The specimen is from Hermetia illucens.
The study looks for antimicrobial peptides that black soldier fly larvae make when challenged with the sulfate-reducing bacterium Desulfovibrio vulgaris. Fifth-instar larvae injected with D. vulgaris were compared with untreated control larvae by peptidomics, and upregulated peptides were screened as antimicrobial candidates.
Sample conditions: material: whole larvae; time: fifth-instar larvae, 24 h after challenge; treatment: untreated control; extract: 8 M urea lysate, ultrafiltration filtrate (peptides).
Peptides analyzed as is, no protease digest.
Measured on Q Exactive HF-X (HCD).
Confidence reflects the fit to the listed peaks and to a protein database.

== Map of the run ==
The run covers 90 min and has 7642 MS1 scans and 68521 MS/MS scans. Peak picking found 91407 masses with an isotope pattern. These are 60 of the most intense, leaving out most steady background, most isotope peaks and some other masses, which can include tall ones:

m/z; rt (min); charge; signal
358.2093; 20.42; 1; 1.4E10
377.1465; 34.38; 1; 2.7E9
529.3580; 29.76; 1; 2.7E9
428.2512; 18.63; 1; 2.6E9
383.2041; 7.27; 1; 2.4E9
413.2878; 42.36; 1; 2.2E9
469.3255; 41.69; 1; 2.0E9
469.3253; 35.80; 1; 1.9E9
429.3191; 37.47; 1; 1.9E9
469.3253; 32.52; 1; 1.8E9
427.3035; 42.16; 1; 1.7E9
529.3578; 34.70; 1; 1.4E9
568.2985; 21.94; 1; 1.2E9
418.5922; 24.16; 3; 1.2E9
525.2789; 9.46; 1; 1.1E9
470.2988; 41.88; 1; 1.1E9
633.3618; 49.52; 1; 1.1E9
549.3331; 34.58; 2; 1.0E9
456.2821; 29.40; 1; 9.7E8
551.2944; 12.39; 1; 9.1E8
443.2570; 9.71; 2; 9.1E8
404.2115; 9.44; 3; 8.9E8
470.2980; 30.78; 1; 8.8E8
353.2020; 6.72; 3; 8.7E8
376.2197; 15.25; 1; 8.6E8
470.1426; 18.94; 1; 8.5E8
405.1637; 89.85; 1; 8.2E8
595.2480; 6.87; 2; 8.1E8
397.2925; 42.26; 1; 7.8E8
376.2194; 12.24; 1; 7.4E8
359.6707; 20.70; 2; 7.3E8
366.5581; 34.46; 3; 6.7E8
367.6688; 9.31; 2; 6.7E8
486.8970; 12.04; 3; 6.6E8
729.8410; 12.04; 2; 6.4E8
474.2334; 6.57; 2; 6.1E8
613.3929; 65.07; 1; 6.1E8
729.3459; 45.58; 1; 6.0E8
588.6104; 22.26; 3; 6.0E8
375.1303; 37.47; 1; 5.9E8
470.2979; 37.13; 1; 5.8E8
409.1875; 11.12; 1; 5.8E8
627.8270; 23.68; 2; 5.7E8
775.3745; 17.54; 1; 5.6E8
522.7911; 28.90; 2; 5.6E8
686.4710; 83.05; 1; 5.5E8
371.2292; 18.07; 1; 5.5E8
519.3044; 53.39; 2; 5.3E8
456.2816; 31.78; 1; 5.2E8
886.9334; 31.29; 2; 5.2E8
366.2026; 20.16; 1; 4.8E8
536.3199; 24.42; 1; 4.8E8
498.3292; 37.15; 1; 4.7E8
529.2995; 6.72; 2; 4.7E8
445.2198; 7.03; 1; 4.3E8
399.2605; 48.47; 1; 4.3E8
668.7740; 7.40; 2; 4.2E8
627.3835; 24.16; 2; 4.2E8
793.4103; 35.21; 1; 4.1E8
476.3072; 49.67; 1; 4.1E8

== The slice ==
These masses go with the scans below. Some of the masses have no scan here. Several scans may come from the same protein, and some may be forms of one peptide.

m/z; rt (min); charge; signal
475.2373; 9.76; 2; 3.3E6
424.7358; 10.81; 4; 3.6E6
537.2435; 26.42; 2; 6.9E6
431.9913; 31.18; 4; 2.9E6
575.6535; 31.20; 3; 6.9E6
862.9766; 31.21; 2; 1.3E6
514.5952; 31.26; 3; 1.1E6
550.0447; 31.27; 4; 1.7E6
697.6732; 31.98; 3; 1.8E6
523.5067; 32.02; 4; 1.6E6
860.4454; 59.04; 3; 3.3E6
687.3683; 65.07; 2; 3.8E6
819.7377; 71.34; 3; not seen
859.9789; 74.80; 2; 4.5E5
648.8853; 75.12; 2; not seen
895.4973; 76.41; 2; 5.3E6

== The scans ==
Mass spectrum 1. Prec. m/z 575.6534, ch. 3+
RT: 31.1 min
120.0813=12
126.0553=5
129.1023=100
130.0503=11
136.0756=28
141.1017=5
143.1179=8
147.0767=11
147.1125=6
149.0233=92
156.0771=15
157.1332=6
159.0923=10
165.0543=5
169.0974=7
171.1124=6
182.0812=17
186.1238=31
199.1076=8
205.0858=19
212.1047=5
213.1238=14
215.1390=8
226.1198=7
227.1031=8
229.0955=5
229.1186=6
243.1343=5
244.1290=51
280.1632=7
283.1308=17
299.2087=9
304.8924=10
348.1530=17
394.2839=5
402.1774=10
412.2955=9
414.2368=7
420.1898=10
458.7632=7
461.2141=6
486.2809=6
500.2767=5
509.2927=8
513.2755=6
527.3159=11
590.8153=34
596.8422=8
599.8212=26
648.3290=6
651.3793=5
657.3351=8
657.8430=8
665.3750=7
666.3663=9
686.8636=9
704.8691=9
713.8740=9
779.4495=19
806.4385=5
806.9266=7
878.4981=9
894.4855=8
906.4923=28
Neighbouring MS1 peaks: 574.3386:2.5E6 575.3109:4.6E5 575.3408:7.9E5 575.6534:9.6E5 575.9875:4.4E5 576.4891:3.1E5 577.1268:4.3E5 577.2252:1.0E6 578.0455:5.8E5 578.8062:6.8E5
Call: LGKIDPANRQVLHTY - 99%
Fragment ions:
120.0813=12 = unassigned
126.0553=5 = unassigned
129.1023=100 = unassigned
130.0503=11 = unassigned
136.0756=28 = imm Y
141.1017=5 = b3-H2O++
143.1179=8 = a2
147.0767=11 = unassigned
147.1125=6 = unassigned
149.0233=92 = unassigned
156.0771=15 = unassigned
157.1332=6 = unassigned
159.0923=10 = unassigned
165.0543=5 = unassigned
169.0974=7 = unassigned
171.1124=6 = b2
182.0812=17 = y1
186.1238=31 = unassigned
199.1076=8 = unassigned
205.0858=19 = unassigned
212.1047=5 = unassigned
213.1238=14 = unassigned
215.1390=8 = unassigned
226.1198=7 = unassigned
227.1031=8 = unassigned
229.0955=5 = unassigned
229.1186=6 = unassigned
243.1343=5 = unassigned
244.1290=51 = unassigned
280.1632=7 = unassigned
283.1308=17 = y2
299.2087=9 = b3
304.8924=10 = unassigned
348.1530=17 = unassigned
394.2839=5 = b4-H2O
402.1774=10 = y3-H2O
412.2955=9 = b4
414.2368=7 = int GKID
420.1898=10 = y3
458.7632=7 = unassigned
461.2141=6 = unassigned
486.2809=6 = unassigned
500.2767=5 = unassigned
509.2927=8 = unassigned
513.2755=6 = unassigned
527.3159=11 = b5
590.8153=34 = y10-H2O++
596.8422=8 = b11++
599.8212=26 = y10++
648.3290=6 = y11-H2O++
651.3793=5 = unassigned
657.3351=8 = y11++
657.8430=8 = y11++ isotope
665.3750=7 = unassigned
666.3663=9 = int PANRQV
686.8636=9 = unassigned
704.8691=9 = y12-H2O++
713.8740=9 = y12++
779.4495=19 = unassigned
806.4385=5 = y14++
806.9266=7 = unassigned
878.4981=9 = unassigned
894.4855=8 = unassigned
906.4923=28 = unassigned

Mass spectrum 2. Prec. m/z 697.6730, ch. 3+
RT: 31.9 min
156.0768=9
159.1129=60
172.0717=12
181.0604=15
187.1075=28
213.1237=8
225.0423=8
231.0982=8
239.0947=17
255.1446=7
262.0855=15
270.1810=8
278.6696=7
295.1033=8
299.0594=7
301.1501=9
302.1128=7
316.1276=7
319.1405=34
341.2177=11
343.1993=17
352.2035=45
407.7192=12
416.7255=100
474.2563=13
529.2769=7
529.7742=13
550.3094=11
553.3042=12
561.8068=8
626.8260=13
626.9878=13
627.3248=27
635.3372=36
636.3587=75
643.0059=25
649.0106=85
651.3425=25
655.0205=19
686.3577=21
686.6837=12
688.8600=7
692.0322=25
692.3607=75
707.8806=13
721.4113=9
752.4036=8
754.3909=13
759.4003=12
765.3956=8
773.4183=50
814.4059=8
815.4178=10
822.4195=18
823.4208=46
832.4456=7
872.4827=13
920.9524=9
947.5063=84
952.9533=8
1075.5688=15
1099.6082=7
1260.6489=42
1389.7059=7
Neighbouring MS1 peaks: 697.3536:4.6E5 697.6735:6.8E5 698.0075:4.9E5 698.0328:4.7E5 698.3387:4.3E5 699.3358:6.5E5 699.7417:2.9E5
Call: SVNM(+15.99)NDLSDNLVHPRQHV - 99%
Fragment ions:
156.0768=9 = unassigned
159.1129=60 = a2
172.0717=12 = unassigned
181.0604=15 = unassigned
187.1075=28 = b2
213.1237=8 = unassigned
225.0423=8 = unassigned
231.0982=8 = unassigned
239.0947=17 = unassigned
255.1446=7 = y2
262.0855=15 = unassigned
270.1810=8 = unassigned
278.6696=7 = unassigned
295.1033=8 = unassigned
299.0594=7 = unassigned
301.1501=9 = b3
302.1128=7 = unassigned
316.1276=7 = unassigned
319.1405=34 = unassigned
341.2177=11 = unassigned
343.1993=17 = unassigned
352.2035=45 = unassigned
407.7192=12 = unassigned
416.7255=100 = unassigned
474.2563=13 = unassigned
529.2769=7 = unassigned
529.7742=13 = unassigned
550.3094=11 = y9++
553.3042=12 = unassigned
561.8068=8 = unassigned
626.8260=13 = unassigned
626.9878=13 = unassigned
627.3248=27 = unassigned
635.3372=36 = unassigned
636.3587=75 = y5
643.0059=25 = unassigned
649.0106=85 = unassigned
651.3425=25 = y11++
655.0205=19 = unassigned
686.3577=21 = unassigned
686.6837=12 = unassigned
688.8600=7 = unassigned
692.0322=25 = unassigned
692.3607=75 = unassigned
707.8806=13 = y12++
721.4113=9 = unassigned
752.4036=8 = unassigned
754.3909=13 = unassigned
759.4003=12 = unassigned
765.3956=8 = y13++
773.4183=50 = y6
814.4059=8 = unassigned
815.4178=10 = unassigned
822.4195=18 = y14++
823.4208=46 = unassigned
832.4456=7 = unassigned
872.4827=13 = y7
920.9524=9 = y16-CH4SO++
947.5063=84 = unassigned
952.9533=8 = y16++
1075.5688=15 = unassigned
1099.6082=7 = y9
1260.6489=42 = unassigned
1389.7059=7 = unassigned

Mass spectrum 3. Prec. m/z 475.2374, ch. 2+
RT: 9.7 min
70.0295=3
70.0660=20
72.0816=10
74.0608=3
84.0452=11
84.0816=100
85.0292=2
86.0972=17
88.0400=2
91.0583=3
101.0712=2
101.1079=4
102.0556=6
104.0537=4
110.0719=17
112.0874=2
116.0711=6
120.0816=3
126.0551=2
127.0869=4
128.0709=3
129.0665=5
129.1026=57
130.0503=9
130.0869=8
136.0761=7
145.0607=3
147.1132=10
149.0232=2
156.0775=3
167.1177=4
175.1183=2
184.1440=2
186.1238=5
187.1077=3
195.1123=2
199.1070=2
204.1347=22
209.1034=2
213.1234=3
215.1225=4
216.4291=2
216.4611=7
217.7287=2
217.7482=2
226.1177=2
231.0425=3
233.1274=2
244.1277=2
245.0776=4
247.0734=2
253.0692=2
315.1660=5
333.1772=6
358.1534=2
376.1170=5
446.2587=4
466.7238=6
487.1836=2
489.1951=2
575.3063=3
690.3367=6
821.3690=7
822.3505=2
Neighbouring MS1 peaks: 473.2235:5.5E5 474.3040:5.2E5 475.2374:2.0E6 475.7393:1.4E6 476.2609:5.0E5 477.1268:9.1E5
Call: KMDELEGK - 99%
Fragment ions:
70.0295=3 = unassigned
70.0660=20 = unassigned
72.0816=10 = unassigned
74.0608=3 = unassigned
84.0452=11 = imm E-H2O
84.0816=100 = imm K-NH3
85.0292=2 = unassigned
86.0972=17 = imm L/I
88.0400=2 = imm D
91.0583=3 = unassigned
101.0712=2 = unassigned
101.1079=4 = a1
102.0556=6 = imm E
104.0537=4 = imm M
110.0719=17 = unassigned
112.0874=2 = unassigned
116.0711=6 = unassigned
120.0816=3 = unassigned
126.0551=2 = unassigned
127.0869=4 = unassigned
128.0709=3 = unassigned
129.0665=5 = unassigned
129.1026=57 = y1-H2O
130.0503=9 = unassigned
130.0869=8 = y1-NH3
136.0761=7 = unassigned
145.0607=3 = unassigned
147.1132=10 = y1
149.0232=2 = unassigned
156.0775=3 = unassigned
167.1177=4 = unassigned
175.1183=2 = unassigned
184.1440=2 = unassigned
186.1238=5 = y2-H2O
187.1077=3 = y2-NH3
195.1123=2 = unassigned
199.1070=2 = unassigned
204.1347=22 = y2
209.1034=2 = unassigned
213.1234=3 = unassigned
215.1225=4 = y4-NH3++
216.4291=2 = unassigned
216.4611=7 = unassigned
217.7287=2 = unassigned
217.7482=2 = unassigned
226.1177=2 = unassigned
231.0425=3 = unassigned
233.1274=2 = unassigned
244.1277=2 = unassigned
245.0776=4 = unassigned
247.0734=2 = unassigned
253.0692=2 = unassigned
315.1660=5 = y3-H2O
333.1772=6 = y3
358.1534=2 = unassigned
376.1170=5 = int MDE
446.2587=4 = y4
466.7238=6 = precursor-NH3++
487.1836=2 = b4-NH3
489.1951=2 = unassigned
575.3063=3 = y5
690.3367=6 = y6
821.3690=7 = y7
822.3505=2 = unassigned

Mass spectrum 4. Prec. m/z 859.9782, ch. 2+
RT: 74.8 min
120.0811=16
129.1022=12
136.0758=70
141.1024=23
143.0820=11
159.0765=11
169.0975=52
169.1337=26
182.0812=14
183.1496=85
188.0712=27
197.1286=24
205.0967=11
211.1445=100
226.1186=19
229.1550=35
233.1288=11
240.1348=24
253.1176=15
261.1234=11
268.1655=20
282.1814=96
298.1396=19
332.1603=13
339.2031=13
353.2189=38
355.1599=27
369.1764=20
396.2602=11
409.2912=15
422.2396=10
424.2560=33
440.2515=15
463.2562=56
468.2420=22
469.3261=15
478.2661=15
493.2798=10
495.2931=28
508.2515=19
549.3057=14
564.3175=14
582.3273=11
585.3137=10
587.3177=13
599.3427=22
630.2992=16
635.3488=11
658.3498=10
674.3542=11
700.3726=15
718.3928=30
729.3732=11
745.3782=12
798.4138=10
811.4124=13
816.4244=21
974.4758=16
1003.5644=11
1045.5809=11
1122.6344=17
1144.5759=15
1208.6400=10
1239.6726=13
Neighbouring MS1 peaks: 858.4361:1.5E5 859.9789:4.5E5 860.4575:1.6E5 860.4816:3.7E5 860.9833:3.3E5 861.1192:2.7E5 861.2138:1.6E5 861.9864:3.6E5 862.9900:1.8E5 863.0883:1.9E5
Call: AAPAVTYAAAPAVAKIAY - 50%
Fragment ions:
120.0811=16 = unassigned
129.1022=12 = unassigned
136.0758=70 = imm Y
141.1024=23 = unassigned
143.0820=11 = b2
159.0765=11 = unassigned
169.0975=52 = unassigned
169.1337=26 = unassigned
182.0812=14 = y1
183.1496=85 = unassigned
188.0712=27 = unassigned
197.1286=24 = unassigned
205.0967=11 = unassigned
211.1445=100 = unassigned
226.1186=19 = unassigned
229.1550=35 = unassigned
233.1288=11 = unassigned
240.1348=24 = b3
253.1176=15 = y2
261.1234=11 = unassigned
268.1655=20 = unassigned
282.1814=96 = unassigned
298.1396=19 = unassigned
332.1603=13 = unassigned
339.2031=13 = unassigned
353.2189=38 = unassigned
355.1599=27 = unassigned
369.1764=20 = unassigned
396.2602=11 = unassigned
409.2912=15 = unassigned
422.2396=10 = unassigned
424.2560=33 = unassigned
440.2515=15 = unassigned
463.2562=56 = unassigned
468.2420=22 = unassigned
469.3261=15 = unassigned
478.2661=15 = unassigned
493.2798=10 = b6-H2O
495.2931=28 = unassigned
508.2515=19 = unassigned
549.3057=14 = unassigned
564.3175=14 = unassigned
582.3273=11 = unassigned
585.3137=10 = unassigned
587.3177=13 = unassigned
599.3427=22 = unassigned
630.2992=16 = unassigned
635.3488=11 = unassigned
658.3498=10 = unassigned
674.3542=11 = b7
700.3726=15 = unassigned
718.3928=30 = unassigned
729.3732=11 = unassigned
745.3782=12 = b8
798.4138=10 = b9-H2O
811.4124=13 = unassigned
816.4244=21 = b9
974.4758=16 = unassigned
1003.5644=11 = unassigned
1045.5809=11 = unassigned
1122.6344=17 = unassigned
1144.5759=15 = unassigned
1208.6400=10 = unassigned
1239.6726=13 = unassigned

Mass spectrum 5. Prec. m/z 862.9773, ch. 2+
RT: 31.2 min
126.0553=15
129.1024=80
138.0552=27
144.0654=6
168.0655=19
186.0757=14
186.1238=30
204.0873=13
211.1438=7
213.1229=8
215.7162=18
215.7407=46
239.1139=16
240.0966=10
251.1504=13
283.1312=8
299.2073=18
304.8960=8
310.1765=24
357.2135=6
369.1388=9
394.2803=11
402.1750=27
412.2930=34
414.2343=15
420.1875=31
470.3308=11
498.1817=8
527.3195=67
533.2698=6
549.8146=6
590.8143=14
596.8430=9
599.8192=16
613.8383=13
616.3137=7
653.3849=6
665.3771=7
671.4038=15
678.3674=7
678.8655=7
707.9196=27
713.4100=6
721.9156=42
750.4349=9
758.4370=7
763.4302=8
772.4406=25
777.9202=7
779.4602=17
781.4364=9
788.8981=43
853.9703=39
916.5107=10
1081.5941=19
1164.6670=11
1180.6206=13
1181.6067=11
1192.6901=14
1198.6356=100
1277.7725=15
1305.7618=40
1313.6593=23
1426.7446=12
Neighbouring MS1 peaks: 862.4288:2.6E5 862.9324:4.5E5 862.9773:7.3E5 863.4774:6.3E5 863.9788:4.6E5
The same neutral mass as scan 1, at another charge and at about the same time. Shared peaks include scan 1's b3, b4, b5, b11++, y2, y3 and y10++.
Call: LGKIDPANRQVLHTY - 99%
Fragment ions:
126.0553=15 = unassigned
129.1024=80 = unassigned
138.0552=27 = unassigned
144.0654=6 = unassigned
168.0655=19 = unassigned
186.0757=14 = unassigned
186.1238=30 = int GK
204.0873=13 = unassigned
211.1438=7 = unassigned
213.1229=8 = unassigned
215.7162=18 = unassigned
215.7407=46 = unassigned
239.1139=16 = int HT
240.0966=10 = unassigned
251.1504=13 = int LH
283.1312=8 = y2
299.2073=18 = b3
304.8960=8 = unassigned
310.1765=24 = unassigned
357.2135=6 = int KID
369.1388=9 = unassigned
394.2803=11 = b4-H2O
402.1750=27 = y3-H2O
412.2930=34 = b4
414.2343=15 = int GKID
420.1875=31 = y3
470.3308=11 = unassigned
498.1817=8 = unassigned
527.3195=67 = b5
533.2698=6 = y4
549.8146=6 = unassigned
590.8143=14 = y10-H2O++
596.8430=9 = b11++
599.8192=16 = y10++
613.8383=13 = unassigned
616.3137=7 = unassigned
653.3849=6 = b12++
665.3771=7 = unassigned
671.4038=15 = unassigned
678.3674=7 = unassigned
678.8655=7 = unassigned
707.9196=27 = unassigned
713.4100=6 = b13-NH3++
721.9156=42 = b13++
750.4349=9 = unassigned
758.4370=7 = unassigned
763.4302=8 = b14-H2O++
772.4406=25 = b14++
777.9202=7 = y13++
779.4602=17 = unassigned
781.4364=9 = unassigned
788.8981=43 = unassigned
853.9703=39 = precursor-H2O++
916.5107=10 = y7
1081.5941=19 = unassigned
1164.6670=11 = unassigned
1180.6206=13 = y10-H2O
1181.6067=11 = y10-NH3
1192.6901=14 = b11
1198.6356=100 = y10
1277.7725=15 = a12
1305.7618=40 = b12
1313.6593=23 = y11
1426.7446=12 = y12

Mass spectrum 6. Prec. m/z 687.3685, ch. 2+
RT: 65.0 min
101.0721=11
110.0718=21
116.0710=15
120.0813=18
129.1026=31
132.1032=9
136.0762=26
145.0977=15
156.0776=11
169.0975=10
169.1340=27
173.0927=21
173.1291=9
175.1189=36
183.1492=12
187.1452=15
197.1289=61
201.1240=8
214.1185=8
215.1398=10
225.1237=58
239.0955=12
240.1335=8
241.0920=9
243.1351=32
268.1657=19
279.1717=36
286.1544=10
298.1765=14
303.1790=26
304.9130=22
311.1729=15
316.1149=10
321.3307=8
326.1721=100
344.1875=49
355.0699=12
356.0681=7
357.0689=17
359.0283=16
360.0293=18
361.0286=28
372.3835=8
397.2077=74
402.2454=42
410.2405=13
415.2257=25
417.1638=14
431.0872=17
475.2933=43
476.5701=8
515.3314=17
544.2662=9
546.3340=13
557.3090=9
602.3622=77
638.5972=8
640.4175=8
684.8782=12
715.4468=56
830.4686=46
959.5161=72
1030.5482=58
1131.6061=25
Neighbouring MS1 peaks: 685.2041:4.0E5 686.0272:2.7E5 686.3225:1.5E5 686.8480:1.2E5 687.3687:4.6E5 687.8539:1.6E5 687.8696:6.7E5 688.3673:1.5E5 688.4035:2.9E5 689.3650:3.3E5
Call: (+42.01)-SLTAEDISIVQR - 99%
Fragment ions:
101.0721=11 = imm Q
110.0718=21 = unassigned
116.0710=15 = unassigned
120.0813=18 = unassigned
129.1026=31 = unassigned
132.1032=9 = unassigned
136.0762=26 = unassigned
145.0977=15 = int TA-CO
156.0776=11 = unassigned
169.0975=10 = unassigned
169.1340=27 = unassigned
173.0927=21 = int TA
173.1291=9 = int IS-CO
175.1189=36 = y1
183.1492=12 = unassigned
187.1452=15 = unassigned
197.1289=61 = unassigned
201.1240=8 = int IS
214.1185=8 = unassigned
215.1398=10 = a2
225.1237=58 = b2-H2O
239.0955=12 = unassigned
240.1335=8 = unassigned
241.0920=9 = unassigned
243.1351=32 = b2
268.1657=19 = unassigned
279.1717=36 = unassigned
286.1544=10 = y2-NH3
298.1765=14 = unassigned
303.1790=26 = y2
304.9130=22 = unassigned
311.1729=15 = unassigned
316.1149=10 = int AED
321.3307=8 = unassigned
326.1721=100 = b3-H2O
344.1875=49 = b3
355.0699=12 = unassigned
356.0681=7 = unassigned
357.0689=17 = unassigned
359.0283=16 = unassigned
360.0293=18 = unassigned
361.0286=28 = unassigned
372.3835=8 = unassigned
397.2077=74 = b4-H2O
402.2454=42 = y3
410.2405=13 = unassigned
415.2257=25 = b4
417.1638=14 = int TAED
431.0872=17 = unassigned
475.2933=43 = unassigned
476.5701=8 = unassigned
515.3314=17 = y4
544.2662=9 = b5
546.3340=13 = unassigned
557.3090=9 = y10-H2O++
602.3622=77 = y5
638.5972=8 = unassigned
640.4175=8 = unassigned
684.8782=12 = unassigned
715.4468=56 = y6
830.4686=46 = y7
959.5161=72 = y8
1030.5482=58 = y9
1131.6061=25 = y10

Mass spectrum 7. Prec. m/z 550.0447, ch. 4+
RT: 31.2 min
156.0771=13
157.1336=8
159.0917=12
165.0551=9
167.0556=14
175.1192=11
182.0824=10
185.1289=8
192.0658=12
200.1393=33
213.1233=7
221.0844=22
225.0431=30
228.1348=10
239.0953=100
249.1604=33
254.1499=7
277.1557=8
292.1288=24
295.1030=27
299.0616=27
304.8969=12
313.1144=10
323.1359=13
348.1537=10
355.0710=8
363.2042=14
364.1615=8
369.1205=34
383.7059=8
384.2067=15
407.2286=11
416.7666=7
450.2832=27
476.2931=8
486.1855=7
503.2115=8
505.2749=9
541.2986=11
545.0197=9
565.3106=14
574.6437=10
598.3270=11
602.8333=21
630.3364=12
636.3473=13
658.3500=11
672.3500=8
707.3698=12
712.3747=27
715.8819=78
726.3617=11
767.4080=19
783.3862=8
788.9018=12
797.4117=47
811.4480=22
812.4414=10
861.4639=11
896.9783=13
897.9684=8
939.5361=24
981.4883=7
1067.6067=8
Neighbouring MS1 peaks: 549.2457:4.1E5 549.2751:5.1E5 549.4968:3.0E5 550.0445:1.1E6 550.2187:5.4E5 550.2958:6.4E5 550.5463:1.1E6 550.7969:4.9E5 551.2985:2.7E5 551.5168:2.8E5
Call: GAYLAKYPEHQKVFDKFR - 99%
Fragment ions:
156.0771=13 = unassigned
157.1336=8 = unassigned
159.0917=12 = unassigned
165.0551=9 = unassigned
167.0556=14 = unassigned
175.1192=11 = y1
182.0824=10 = unassigned
185.1289=8 = unassigned
192.0658=12 = unassigned
200.1393=33 = unassigned
213.1233=7 = unassigned
221.0844=22 = unassigned
225.0431=30 = unassigned
228.1348=10 = unassigned
239.0953=100 = unassigned
249.1604=33 = unassigned
254.1499=7 = unassigned
277.1557=8 = unassigned
292.1288=24 = b3
295.1030=27 = unassigned
299.0616=27 = unassigned
304.8969=12 = unassigned
313.1144=10 = unassigned
323.1359=13 = unassigned
348.1537=10 = unassigned
355.0710=8 = unassigned
363.2042=14 = int AKY
364.1615=8 = int PEH
369.1205=34 = unassigned
383.7059=8 = unassigned
384.2067=15 = b7++
407.2286=11 = unassigned
416.7666=7 = unassigned
450.2832=27 = y3
476.2931=8 = unassigned
486.1855=7 = unassigned
503.2115=8 = unassigned
505.2749=9 = unassigned
541.2986=11 = unassigned
545.0197=9 = unassigned
565.3106=14 = y4
574.6437=10 = y13+++
598.3270=11 = y14+++
602.8333=21 = y9++
630.3364=12 = unassigned
636.3473=13 = unassigned
658.3500=11 = y10-H2O++
672.3500=8 = unassigned
707.3698=12 = y11-NH3++
712.3747=27 = y5
715.8819=78 = y11++
726.3617=11 = unassigned
767.4080=19 = b7
783.3862=8 = unassigned
788.9018=12 = y12-NH3++
797.4117=47 = y12++
811.4480=22 = y6
812.4414=10 = unassigned
861.4639=11 = y13++
896.9783=13 = y14++
897.9684=8 = unassigned
939.5361=24 = y7
981.4883=7 = unassigned
1067.6067=8 = y8

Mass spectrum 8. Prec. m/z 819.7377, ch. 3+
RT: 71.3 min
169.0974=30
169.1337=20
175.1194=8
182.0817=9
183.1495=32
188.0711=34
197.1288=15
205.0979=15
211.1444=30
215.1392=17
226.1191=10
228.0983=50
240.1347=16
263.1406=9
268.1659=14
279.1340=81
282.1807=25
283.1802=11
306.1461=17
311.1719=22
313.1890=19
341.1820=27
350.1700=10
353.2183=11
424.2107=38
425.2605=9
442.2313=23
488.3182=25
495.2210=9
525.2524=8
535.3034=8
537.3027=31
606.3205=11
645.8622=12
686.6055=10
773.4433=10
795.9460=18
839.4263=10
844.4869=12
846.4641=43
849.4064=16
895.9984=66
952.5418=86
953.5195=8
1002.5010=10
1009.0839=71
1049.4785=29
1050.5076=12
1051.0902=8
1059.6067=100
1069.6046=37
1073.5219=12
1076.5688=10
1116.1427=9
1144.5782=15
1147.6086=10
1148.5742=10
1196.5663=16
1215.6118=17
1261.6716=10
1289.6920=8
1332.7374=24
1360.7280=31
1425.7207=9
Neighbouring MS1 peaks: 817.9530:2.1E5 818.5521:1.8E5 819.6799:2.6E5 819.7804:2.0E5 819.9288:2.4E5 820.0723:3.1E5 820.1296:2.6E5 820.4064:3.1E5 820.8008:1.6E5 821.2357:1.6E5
Call: EDLHPLSQEFIDAINEKATTW - 90%
Fragment ions:
169.0974=30 = unassigned
169.1337=20 = unassigned
175.1194=8 = unassigned
182.0817=9 = unassigned
183.1495=32 = unassigned
188.0711=34 = unassigned
197.1288=15 = unassigned
205.0979=15 = y1
211.1444=30 = unassigned
215.1392=17 = unassigned
226.1191=10 = unassigned
228.0983=50 = unassigned
240.1347=16 = unassigned
263.1406=9 = unassigned
268.1659=14 = unassigned
279.1340=81 = unassigned
282.1807=25 = unassigned
283.1802=11 = unassigned
306.1461=17 = y2
311.1719=22 = unassigned
313.1890=19 = unassigned
341.1820=27 = unassigned
350.1700=10 = unassigned
353.2183=11 = unassigned
424.2107=38 = unassigned
425.2605=9 = unassigned
442.2313=23 = unassigned
488.3182=25 = unassigned
495.2210=9 = b4
525.2524=8 = b9++
535.3034=8 = unassigned
537.3027=31 = unassigned
606.3205=11 = y5
645.8622=12 = unassigned
686.6055=10 = unassigned
773.4433=10 = unassigned
795.9460=18 = unassigned
839.4263=10 = unassigned
844.4869=12 = unassigned
846.4641=43 = unassigned
849.4064=16 = y7
895.9984=66 = unassigned
952.5418=86 = unassigned
953.5195=8 = unassigned
1002.5010=10 = unassigned
1009.0839=71 = unassigned
1049.4785=29 = b9
1050.5076=12 = y18++
1051.0902=8 = unassigned
1059.6067=100 = unassigned
1069.6046=37 = unassigned
1073.5219=12 = unassigned
1076.5688=10 = unassigned
1116.1427=9 = unassigned
1144.5782=15 = unassigned
1147.6086=10 = unassigned
1148.5742=10 = y10
1196.5663=16 = b10
1215.6118=17 = unassigned
1261.6716=10 = unassigned
1289.6920=8 = unassigned
1332.7374=24 = unassigned
1360.7280=31 = unassigned
1425.7207=9 = unassigned

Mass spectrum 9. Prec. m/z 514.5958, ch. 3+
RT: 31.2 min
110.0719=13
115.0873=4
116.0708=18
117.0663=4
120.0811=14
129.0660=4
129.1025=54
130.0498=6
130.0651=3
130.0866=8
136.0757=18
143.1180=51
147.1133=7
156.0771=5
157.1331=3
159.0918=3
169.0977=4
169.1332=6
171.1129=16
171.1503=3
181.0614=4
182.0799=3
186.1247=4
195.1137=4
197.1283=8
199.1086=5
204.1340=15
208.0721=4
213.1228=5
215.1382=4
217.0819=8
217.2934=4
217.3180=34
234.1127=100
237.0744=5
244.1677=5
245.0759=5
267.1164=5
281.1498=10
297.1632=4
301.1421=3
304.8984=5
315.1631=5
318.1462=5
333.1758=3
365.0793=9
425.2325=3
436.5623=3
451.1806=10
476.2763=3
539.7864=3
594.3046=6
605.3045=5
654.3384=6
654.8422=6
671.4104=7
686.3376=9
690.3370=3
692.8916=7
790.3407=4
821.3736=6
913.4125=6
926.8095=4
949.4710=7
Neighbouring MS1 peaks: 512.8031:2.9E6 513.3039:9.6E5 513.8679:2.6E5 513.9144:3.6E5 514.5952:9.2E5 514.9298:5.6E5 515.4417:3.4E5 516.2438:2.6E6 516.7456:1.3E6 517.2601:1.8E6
Compared with scan 3, the neutral mass is about 592.31 Da heavier. The peaks in common include that scan's y1, y2, y3, y6 and y7.
Call: GIM(+15.99)FKKMDELEGK - 99%
Fragment ions:
110.0719=13 = unassigned
115.0873=4 = unassigned
116.0708=18 = unassigned
117.0663=4 = unassigned
120.0811=14 = imm F
129.0660=4 = unassigned
129.1025=54 = y1-H2O
130.0498=6 = unassigned
130.0651=3 = unassigned
130.0866=8 = y1-NH3
136.0757=18 = unassigned
143.1180=51 = a2
147.1133=7 = y1
156.0771=5 = unassigned
157.1331=3 = unassigned
159.0918=3 = unassigned
169.0977=4 = unassigned
169.1332=6 = unassigned
171.1129=16 = b2
171.1503=3 = unassigned
181.0614=4 = unassigned
182.0799=3 = unassigned
186.1247=4 = y2-H2O
195.1137=4 = unassigned
197.1283=8 = unassigned
199.1086=5 = unassigned
204.1340=15 = y2
208.0721=4 = unassigned
213.1228=5 = unassigned
215.1382=4 = unassigned
217.0819=8 = unassigned
217.2934=4 = unassigned
217.3180=34 = unassigned
234.1127=100 = unassigned
237.0744=5 = unassigned
244.1677=5 = unassigned
245.0759=5 = unassigned
267.1164=5 = unassigned
281.1498=10 = unassigned
297.1632=4 = b5++
301.1421=3 = unassigned
304.8984=5 = unassigned
315.1631=5 = y3-H2O
318.1462=5 = b3
333.1758=3 = y3
365.0793=9 = unassigned
425.2325=3 = unassigned
436.5623=3 = unassigned
451.1806=10 = unassigned
476.2763=3 = unassigned
539.7864=3 = unassigned
594.3046=6 = unassigned
605.3045=5 = b10++
654.3384=6 = y11-CH4SO++
654.8422=6 = y11-CH4SO++ isotope
671.4104=7 = unassigned
686.3376=9 = y11++
690.3370=3 = y6
692.8916=7 = unassigned
790.3407=4 = unassigned
821.3736=6 = y7
913.4125=6 = unassigned
926.8095=4 = unassigned
949.4710=7 = y8

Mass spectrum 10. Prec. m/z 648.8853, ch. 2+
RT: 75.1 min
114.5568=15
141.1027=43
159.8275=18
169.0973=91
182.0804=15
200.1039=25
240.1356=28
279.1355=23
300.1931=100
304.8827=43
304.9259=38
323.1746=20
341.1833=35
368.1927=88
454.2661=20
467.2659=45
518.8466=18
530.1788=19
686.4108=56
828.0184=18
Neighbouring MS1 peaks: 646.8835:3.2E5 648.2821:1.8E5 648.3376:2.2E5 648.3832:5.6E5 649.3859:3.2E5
Call: none found

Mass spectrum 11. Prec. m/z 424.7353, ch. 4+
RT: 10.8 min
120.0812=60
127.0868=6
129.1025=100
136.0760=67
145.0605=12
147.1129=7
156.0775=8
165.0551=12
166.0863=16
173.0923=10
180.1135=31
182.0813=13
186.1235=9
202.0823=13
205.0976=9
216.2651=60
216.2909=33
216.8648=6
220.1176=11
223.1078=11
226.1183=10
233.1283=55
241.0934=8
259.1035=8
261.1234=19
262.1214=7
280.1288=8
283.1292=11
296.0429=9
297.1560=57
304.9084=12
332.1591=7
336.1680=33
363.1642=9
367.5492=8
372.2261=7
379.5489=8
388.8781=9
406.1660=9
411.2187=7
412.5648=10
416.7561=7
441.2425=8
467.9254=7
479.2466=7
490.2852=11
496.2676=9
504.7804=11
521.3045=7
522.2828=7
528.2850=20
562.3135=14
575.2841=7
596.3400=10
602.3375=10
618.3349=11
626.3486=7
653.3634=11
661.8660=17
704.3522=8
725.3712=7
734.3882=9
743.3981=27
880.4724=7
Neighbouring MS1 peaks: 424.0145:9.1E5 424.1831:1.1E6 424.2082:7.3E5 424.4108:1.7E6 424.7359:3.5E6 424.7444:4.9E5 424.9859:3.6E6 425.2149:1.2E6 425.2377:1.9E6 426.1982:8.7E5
Call: IPYAKDKHFGKKTY - 99%
Fragment ions:
120.0812=60 = imm F
127.0868=6 = unassigned
129.1025=100 = unassigned
136.0760=67 = imm Y
145.0605=12 = unassigned
147.1129=7 = unassigned
156.0775=8 = unassigned
165.0551=12 = unassigned
166.0863=16 = unassigned
173.0923=10 = unassigned
180.1135=31 = unassigned
182.0813=13 = y1
186.1235=9 = unassigned
202.0823=13 = unassigned
205.0976=9 = unassigned
216.2651=60 = unassigned
216.2909=33 = unassigned
216.8648=6 = unassigned
220.1176=11 = unassigned
223.1078=11 = unassigned
226.1183=10 = unassigned
233.1283=55 = unassigned
241.0934=8 = unassigned
259.1035=8 = unassigned
261.1234=19 = unassigned
262.1214=7 = unassigned
280.1288=8 = unassigned
283.1292=11 = y2
296.0429=9 = unassigned
297.1560=57 = unassigned
304.9084=12 = unassigned
332.1591=7 = int PYA
336.1680=33 = b6-NH3++
363.1642=9 = unassigned
367.5492=8 = unassigned
372.2261=7 = int KDK
379.5489=8 = unassigned
388.8781=9 = unassigned
406.1660=9 = unassigned
411.2187=7 = y3
412.5648=10 = unassigned
416.7561=7 = unassigned
441.2425=8 = unassigned
467.9254=7 = unassigned
479.2466=7 = unassigned
490.2852=11 = unassigned
496.2676=9 = y8-NH3++
504.7804=11 = y8++
521.3045=7 = y4-H2O
522.2828=7 = unassigned
528.2850=20 = y13+++
562.3135=14 = unassigned
575.2841=7 = int PYAKD
596.3400=10 = y5
602.3375=10 = unassigned
618.3349=11 = unassigned
626.3486=7 = y10++
653.3634=11 = unassigned
661.8660=17 = y11++
704.3522=8 = unassigned
725.3712=7 = unassigned
734.3882=9 = y12-H2O++
743.3981=27 = y6
880.4724=7 = y7

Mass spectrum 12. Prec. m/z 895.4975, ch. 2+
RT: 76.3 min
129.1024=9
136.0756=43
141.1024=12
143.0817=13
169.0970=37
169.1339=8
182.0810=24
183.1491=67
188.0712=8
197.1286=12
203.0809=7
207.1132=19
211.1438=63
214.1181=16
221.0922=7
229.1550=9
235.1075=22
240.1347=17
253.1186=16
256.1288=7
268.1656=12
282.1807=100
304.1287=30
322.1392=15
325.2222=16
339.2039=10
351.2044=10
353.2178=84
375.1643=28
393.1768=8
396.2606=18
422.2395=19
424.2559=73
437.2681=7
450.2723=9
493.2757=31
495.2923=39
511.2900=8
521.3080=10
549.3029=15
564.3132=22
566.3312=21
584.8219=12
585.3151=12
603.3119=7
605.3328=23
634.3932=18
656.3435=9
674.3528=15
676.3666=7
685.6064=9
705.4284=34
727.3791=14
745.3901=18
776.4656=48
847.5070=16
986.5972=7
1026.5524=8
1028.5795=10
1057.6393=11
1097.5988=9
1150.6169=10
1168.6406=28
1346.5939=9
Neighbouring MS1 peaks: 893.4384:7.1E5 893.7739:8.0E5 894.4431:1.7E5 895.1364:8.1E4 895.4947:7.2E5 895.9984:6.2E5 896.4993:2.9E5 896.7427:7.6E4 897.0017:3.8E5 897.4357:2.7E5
Call: APAVAPLSLGLDAWAAPAV - 45%; or AAAPAVTYAAAPAVAKIAY - 15%
More than one sequence is compatible with the scan.
Fragment ions under the best match:
129.1024=9 = unassigned
136.0756=43 = unassigned
141.1024=12 = a2
143.0817=13 = unassigned
169.0970=37 = b2
169.1339=8 = unassigned
182.0810=24 = unassigned
183.1491=67 = unassigned
188.0712=8 = unassigned
197.1286=12 = unassigned
203.0809=7 = unassigned
207.1132=19 = unassigned
211.1438=63 = unassigned
214.1181=16 = unassigned
221.0922=7 = unassigned
229.1550=9 = unassigned
235.1075=22 = unassigned
240.1347=17 = b3
253.1186=16 = unassigned
256.1288=7 = unassigned
268.1656=12 = y3-H2O
282.1807=100 = unassigned
304.1287=30 = unassigned
322.1392=15 = unassigned
325.2222=16 = unassigned
339.2039=10 = b4
351.2044=10 = unassigned
353.2178=84 = unassigned
375.1643=28 = unassigned
393.1768=8 = unassigned
396.2606=18 = unassigned
422.2395=19 = unassigned
424.2559=73 = unassigned
437.2681=7 = unassigned
450.2723=9 = unassigned
493.2757=31 = unassigned
495.2923=39 = unassigned
511.2900=8 = unassigned
521.3080=10 = unassigned
549.3029=15 = unassigned
564.3132=22 = unassigned
566.3312=21 = unassigned
584.8219=12 = unassigned
585.3151=12 = unassigned
603.3119=7 = unassigned
605.3328=23 = unassigned
634.3932=18 = unassigned
656.3435=9 = unassigned
674.3528=15 = unassigned
676.3666=7 = unassigned
685.6064=9 = unassigned
705.4284=34 = unassigned
727.3791=14 = unassigned
745.3901=18 = unassigned
776.4656=48 = unassigned
847.5070=16 = unassigned
986.5972=7 = unassigned
1026.5524=8 = unassigned
1028.5795=10 = unassigned
1057.6393=11 = unassigned
1097.5988=9 = unassigned
1150.6169=10 = unassigned
1168.6406=28 = unassigned
1346.5939=9 = unassigned

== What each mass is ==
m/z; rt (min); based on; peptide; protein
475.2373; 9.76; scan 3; KMDELEGK; Globin domain-containing protein (A0A7R8UCL1)
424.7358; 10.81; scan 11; IPYAKDKHFGKKTY; Peptidase C1A papain C-terminal domain-containing protein (A0A7R8Z297)
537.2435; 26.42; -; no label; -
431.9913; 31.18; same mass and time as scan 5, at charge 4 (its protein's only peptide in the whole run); LGKIDPANRQVLHTY; SCP2 domain-containing protein (A0A7R8UP23) (rests on one peptide)
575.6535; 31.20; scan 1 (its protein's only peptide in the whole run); LGKIDPANRQVLHTY; SCP2 domain-containing protein (A0A7R8UP23) (rests on one peptide)
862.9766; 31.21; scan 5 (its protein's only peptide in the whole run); LGKIDPANRQVLHTY; SCP2 domain-containing protein (A0A7R8UP23) (rests on one peptide)
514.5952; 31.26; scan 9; GIM(+15.99)FKKMDELEGK; Globin domain-containing protein (A0A7R8UCL1)
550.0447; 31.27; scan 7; GAYLAKYPEHQKVFDKFR; Globin domain-containing protein (A0A7R8UCL1)
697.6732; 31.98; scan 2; SVNM(+15.99)NDLSDNLVHPRQHV; Uncharacterized protein (A0A7R8Z0Z8)
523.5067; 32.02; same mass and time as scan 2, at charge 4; SVNM(+15.99)NDLSDNLVHPRQHV; Uncharacterized protein (A0A7R8Z0Z8)
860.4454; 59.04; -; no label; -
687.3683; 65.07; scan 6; (+42.01)-SLTAEDISIVQR; Globin domain-containing protein (A0A7R8UCL1)
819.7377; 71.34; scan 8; EDLHPLSQEFIDAINEKATTW; Peptidase C1A papain C-terminal domain-containing protein (A0A7R8Z297)
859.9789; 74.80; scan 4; AAPAVTYAAAPAVAKIAY (only a guess); Uncharacterized protein (A0A7R8YPW1), if the peptide is right
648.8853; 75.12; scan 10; no label; -
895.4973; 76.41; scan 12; APAVAPLSLGLDAWAAPAV (only a guess); -

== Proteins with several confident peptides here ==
- Scans 3, 6, 7 and 9: 4 peptides of Globin domain-containing protein (HERILL_LOCUS1566, A0A7R8UCL1). These scans cover residues 2-13, 31-48 and 143-155 of its 155 residues.
- Scans 8 and 11: 2 peptides of Peptidase C1A papain C-terminal domain-containing protein (HERILL_LOCUS13056, A0A7R8Z297). These scans cover residues 17-37 and 217-230 of its 333 residues.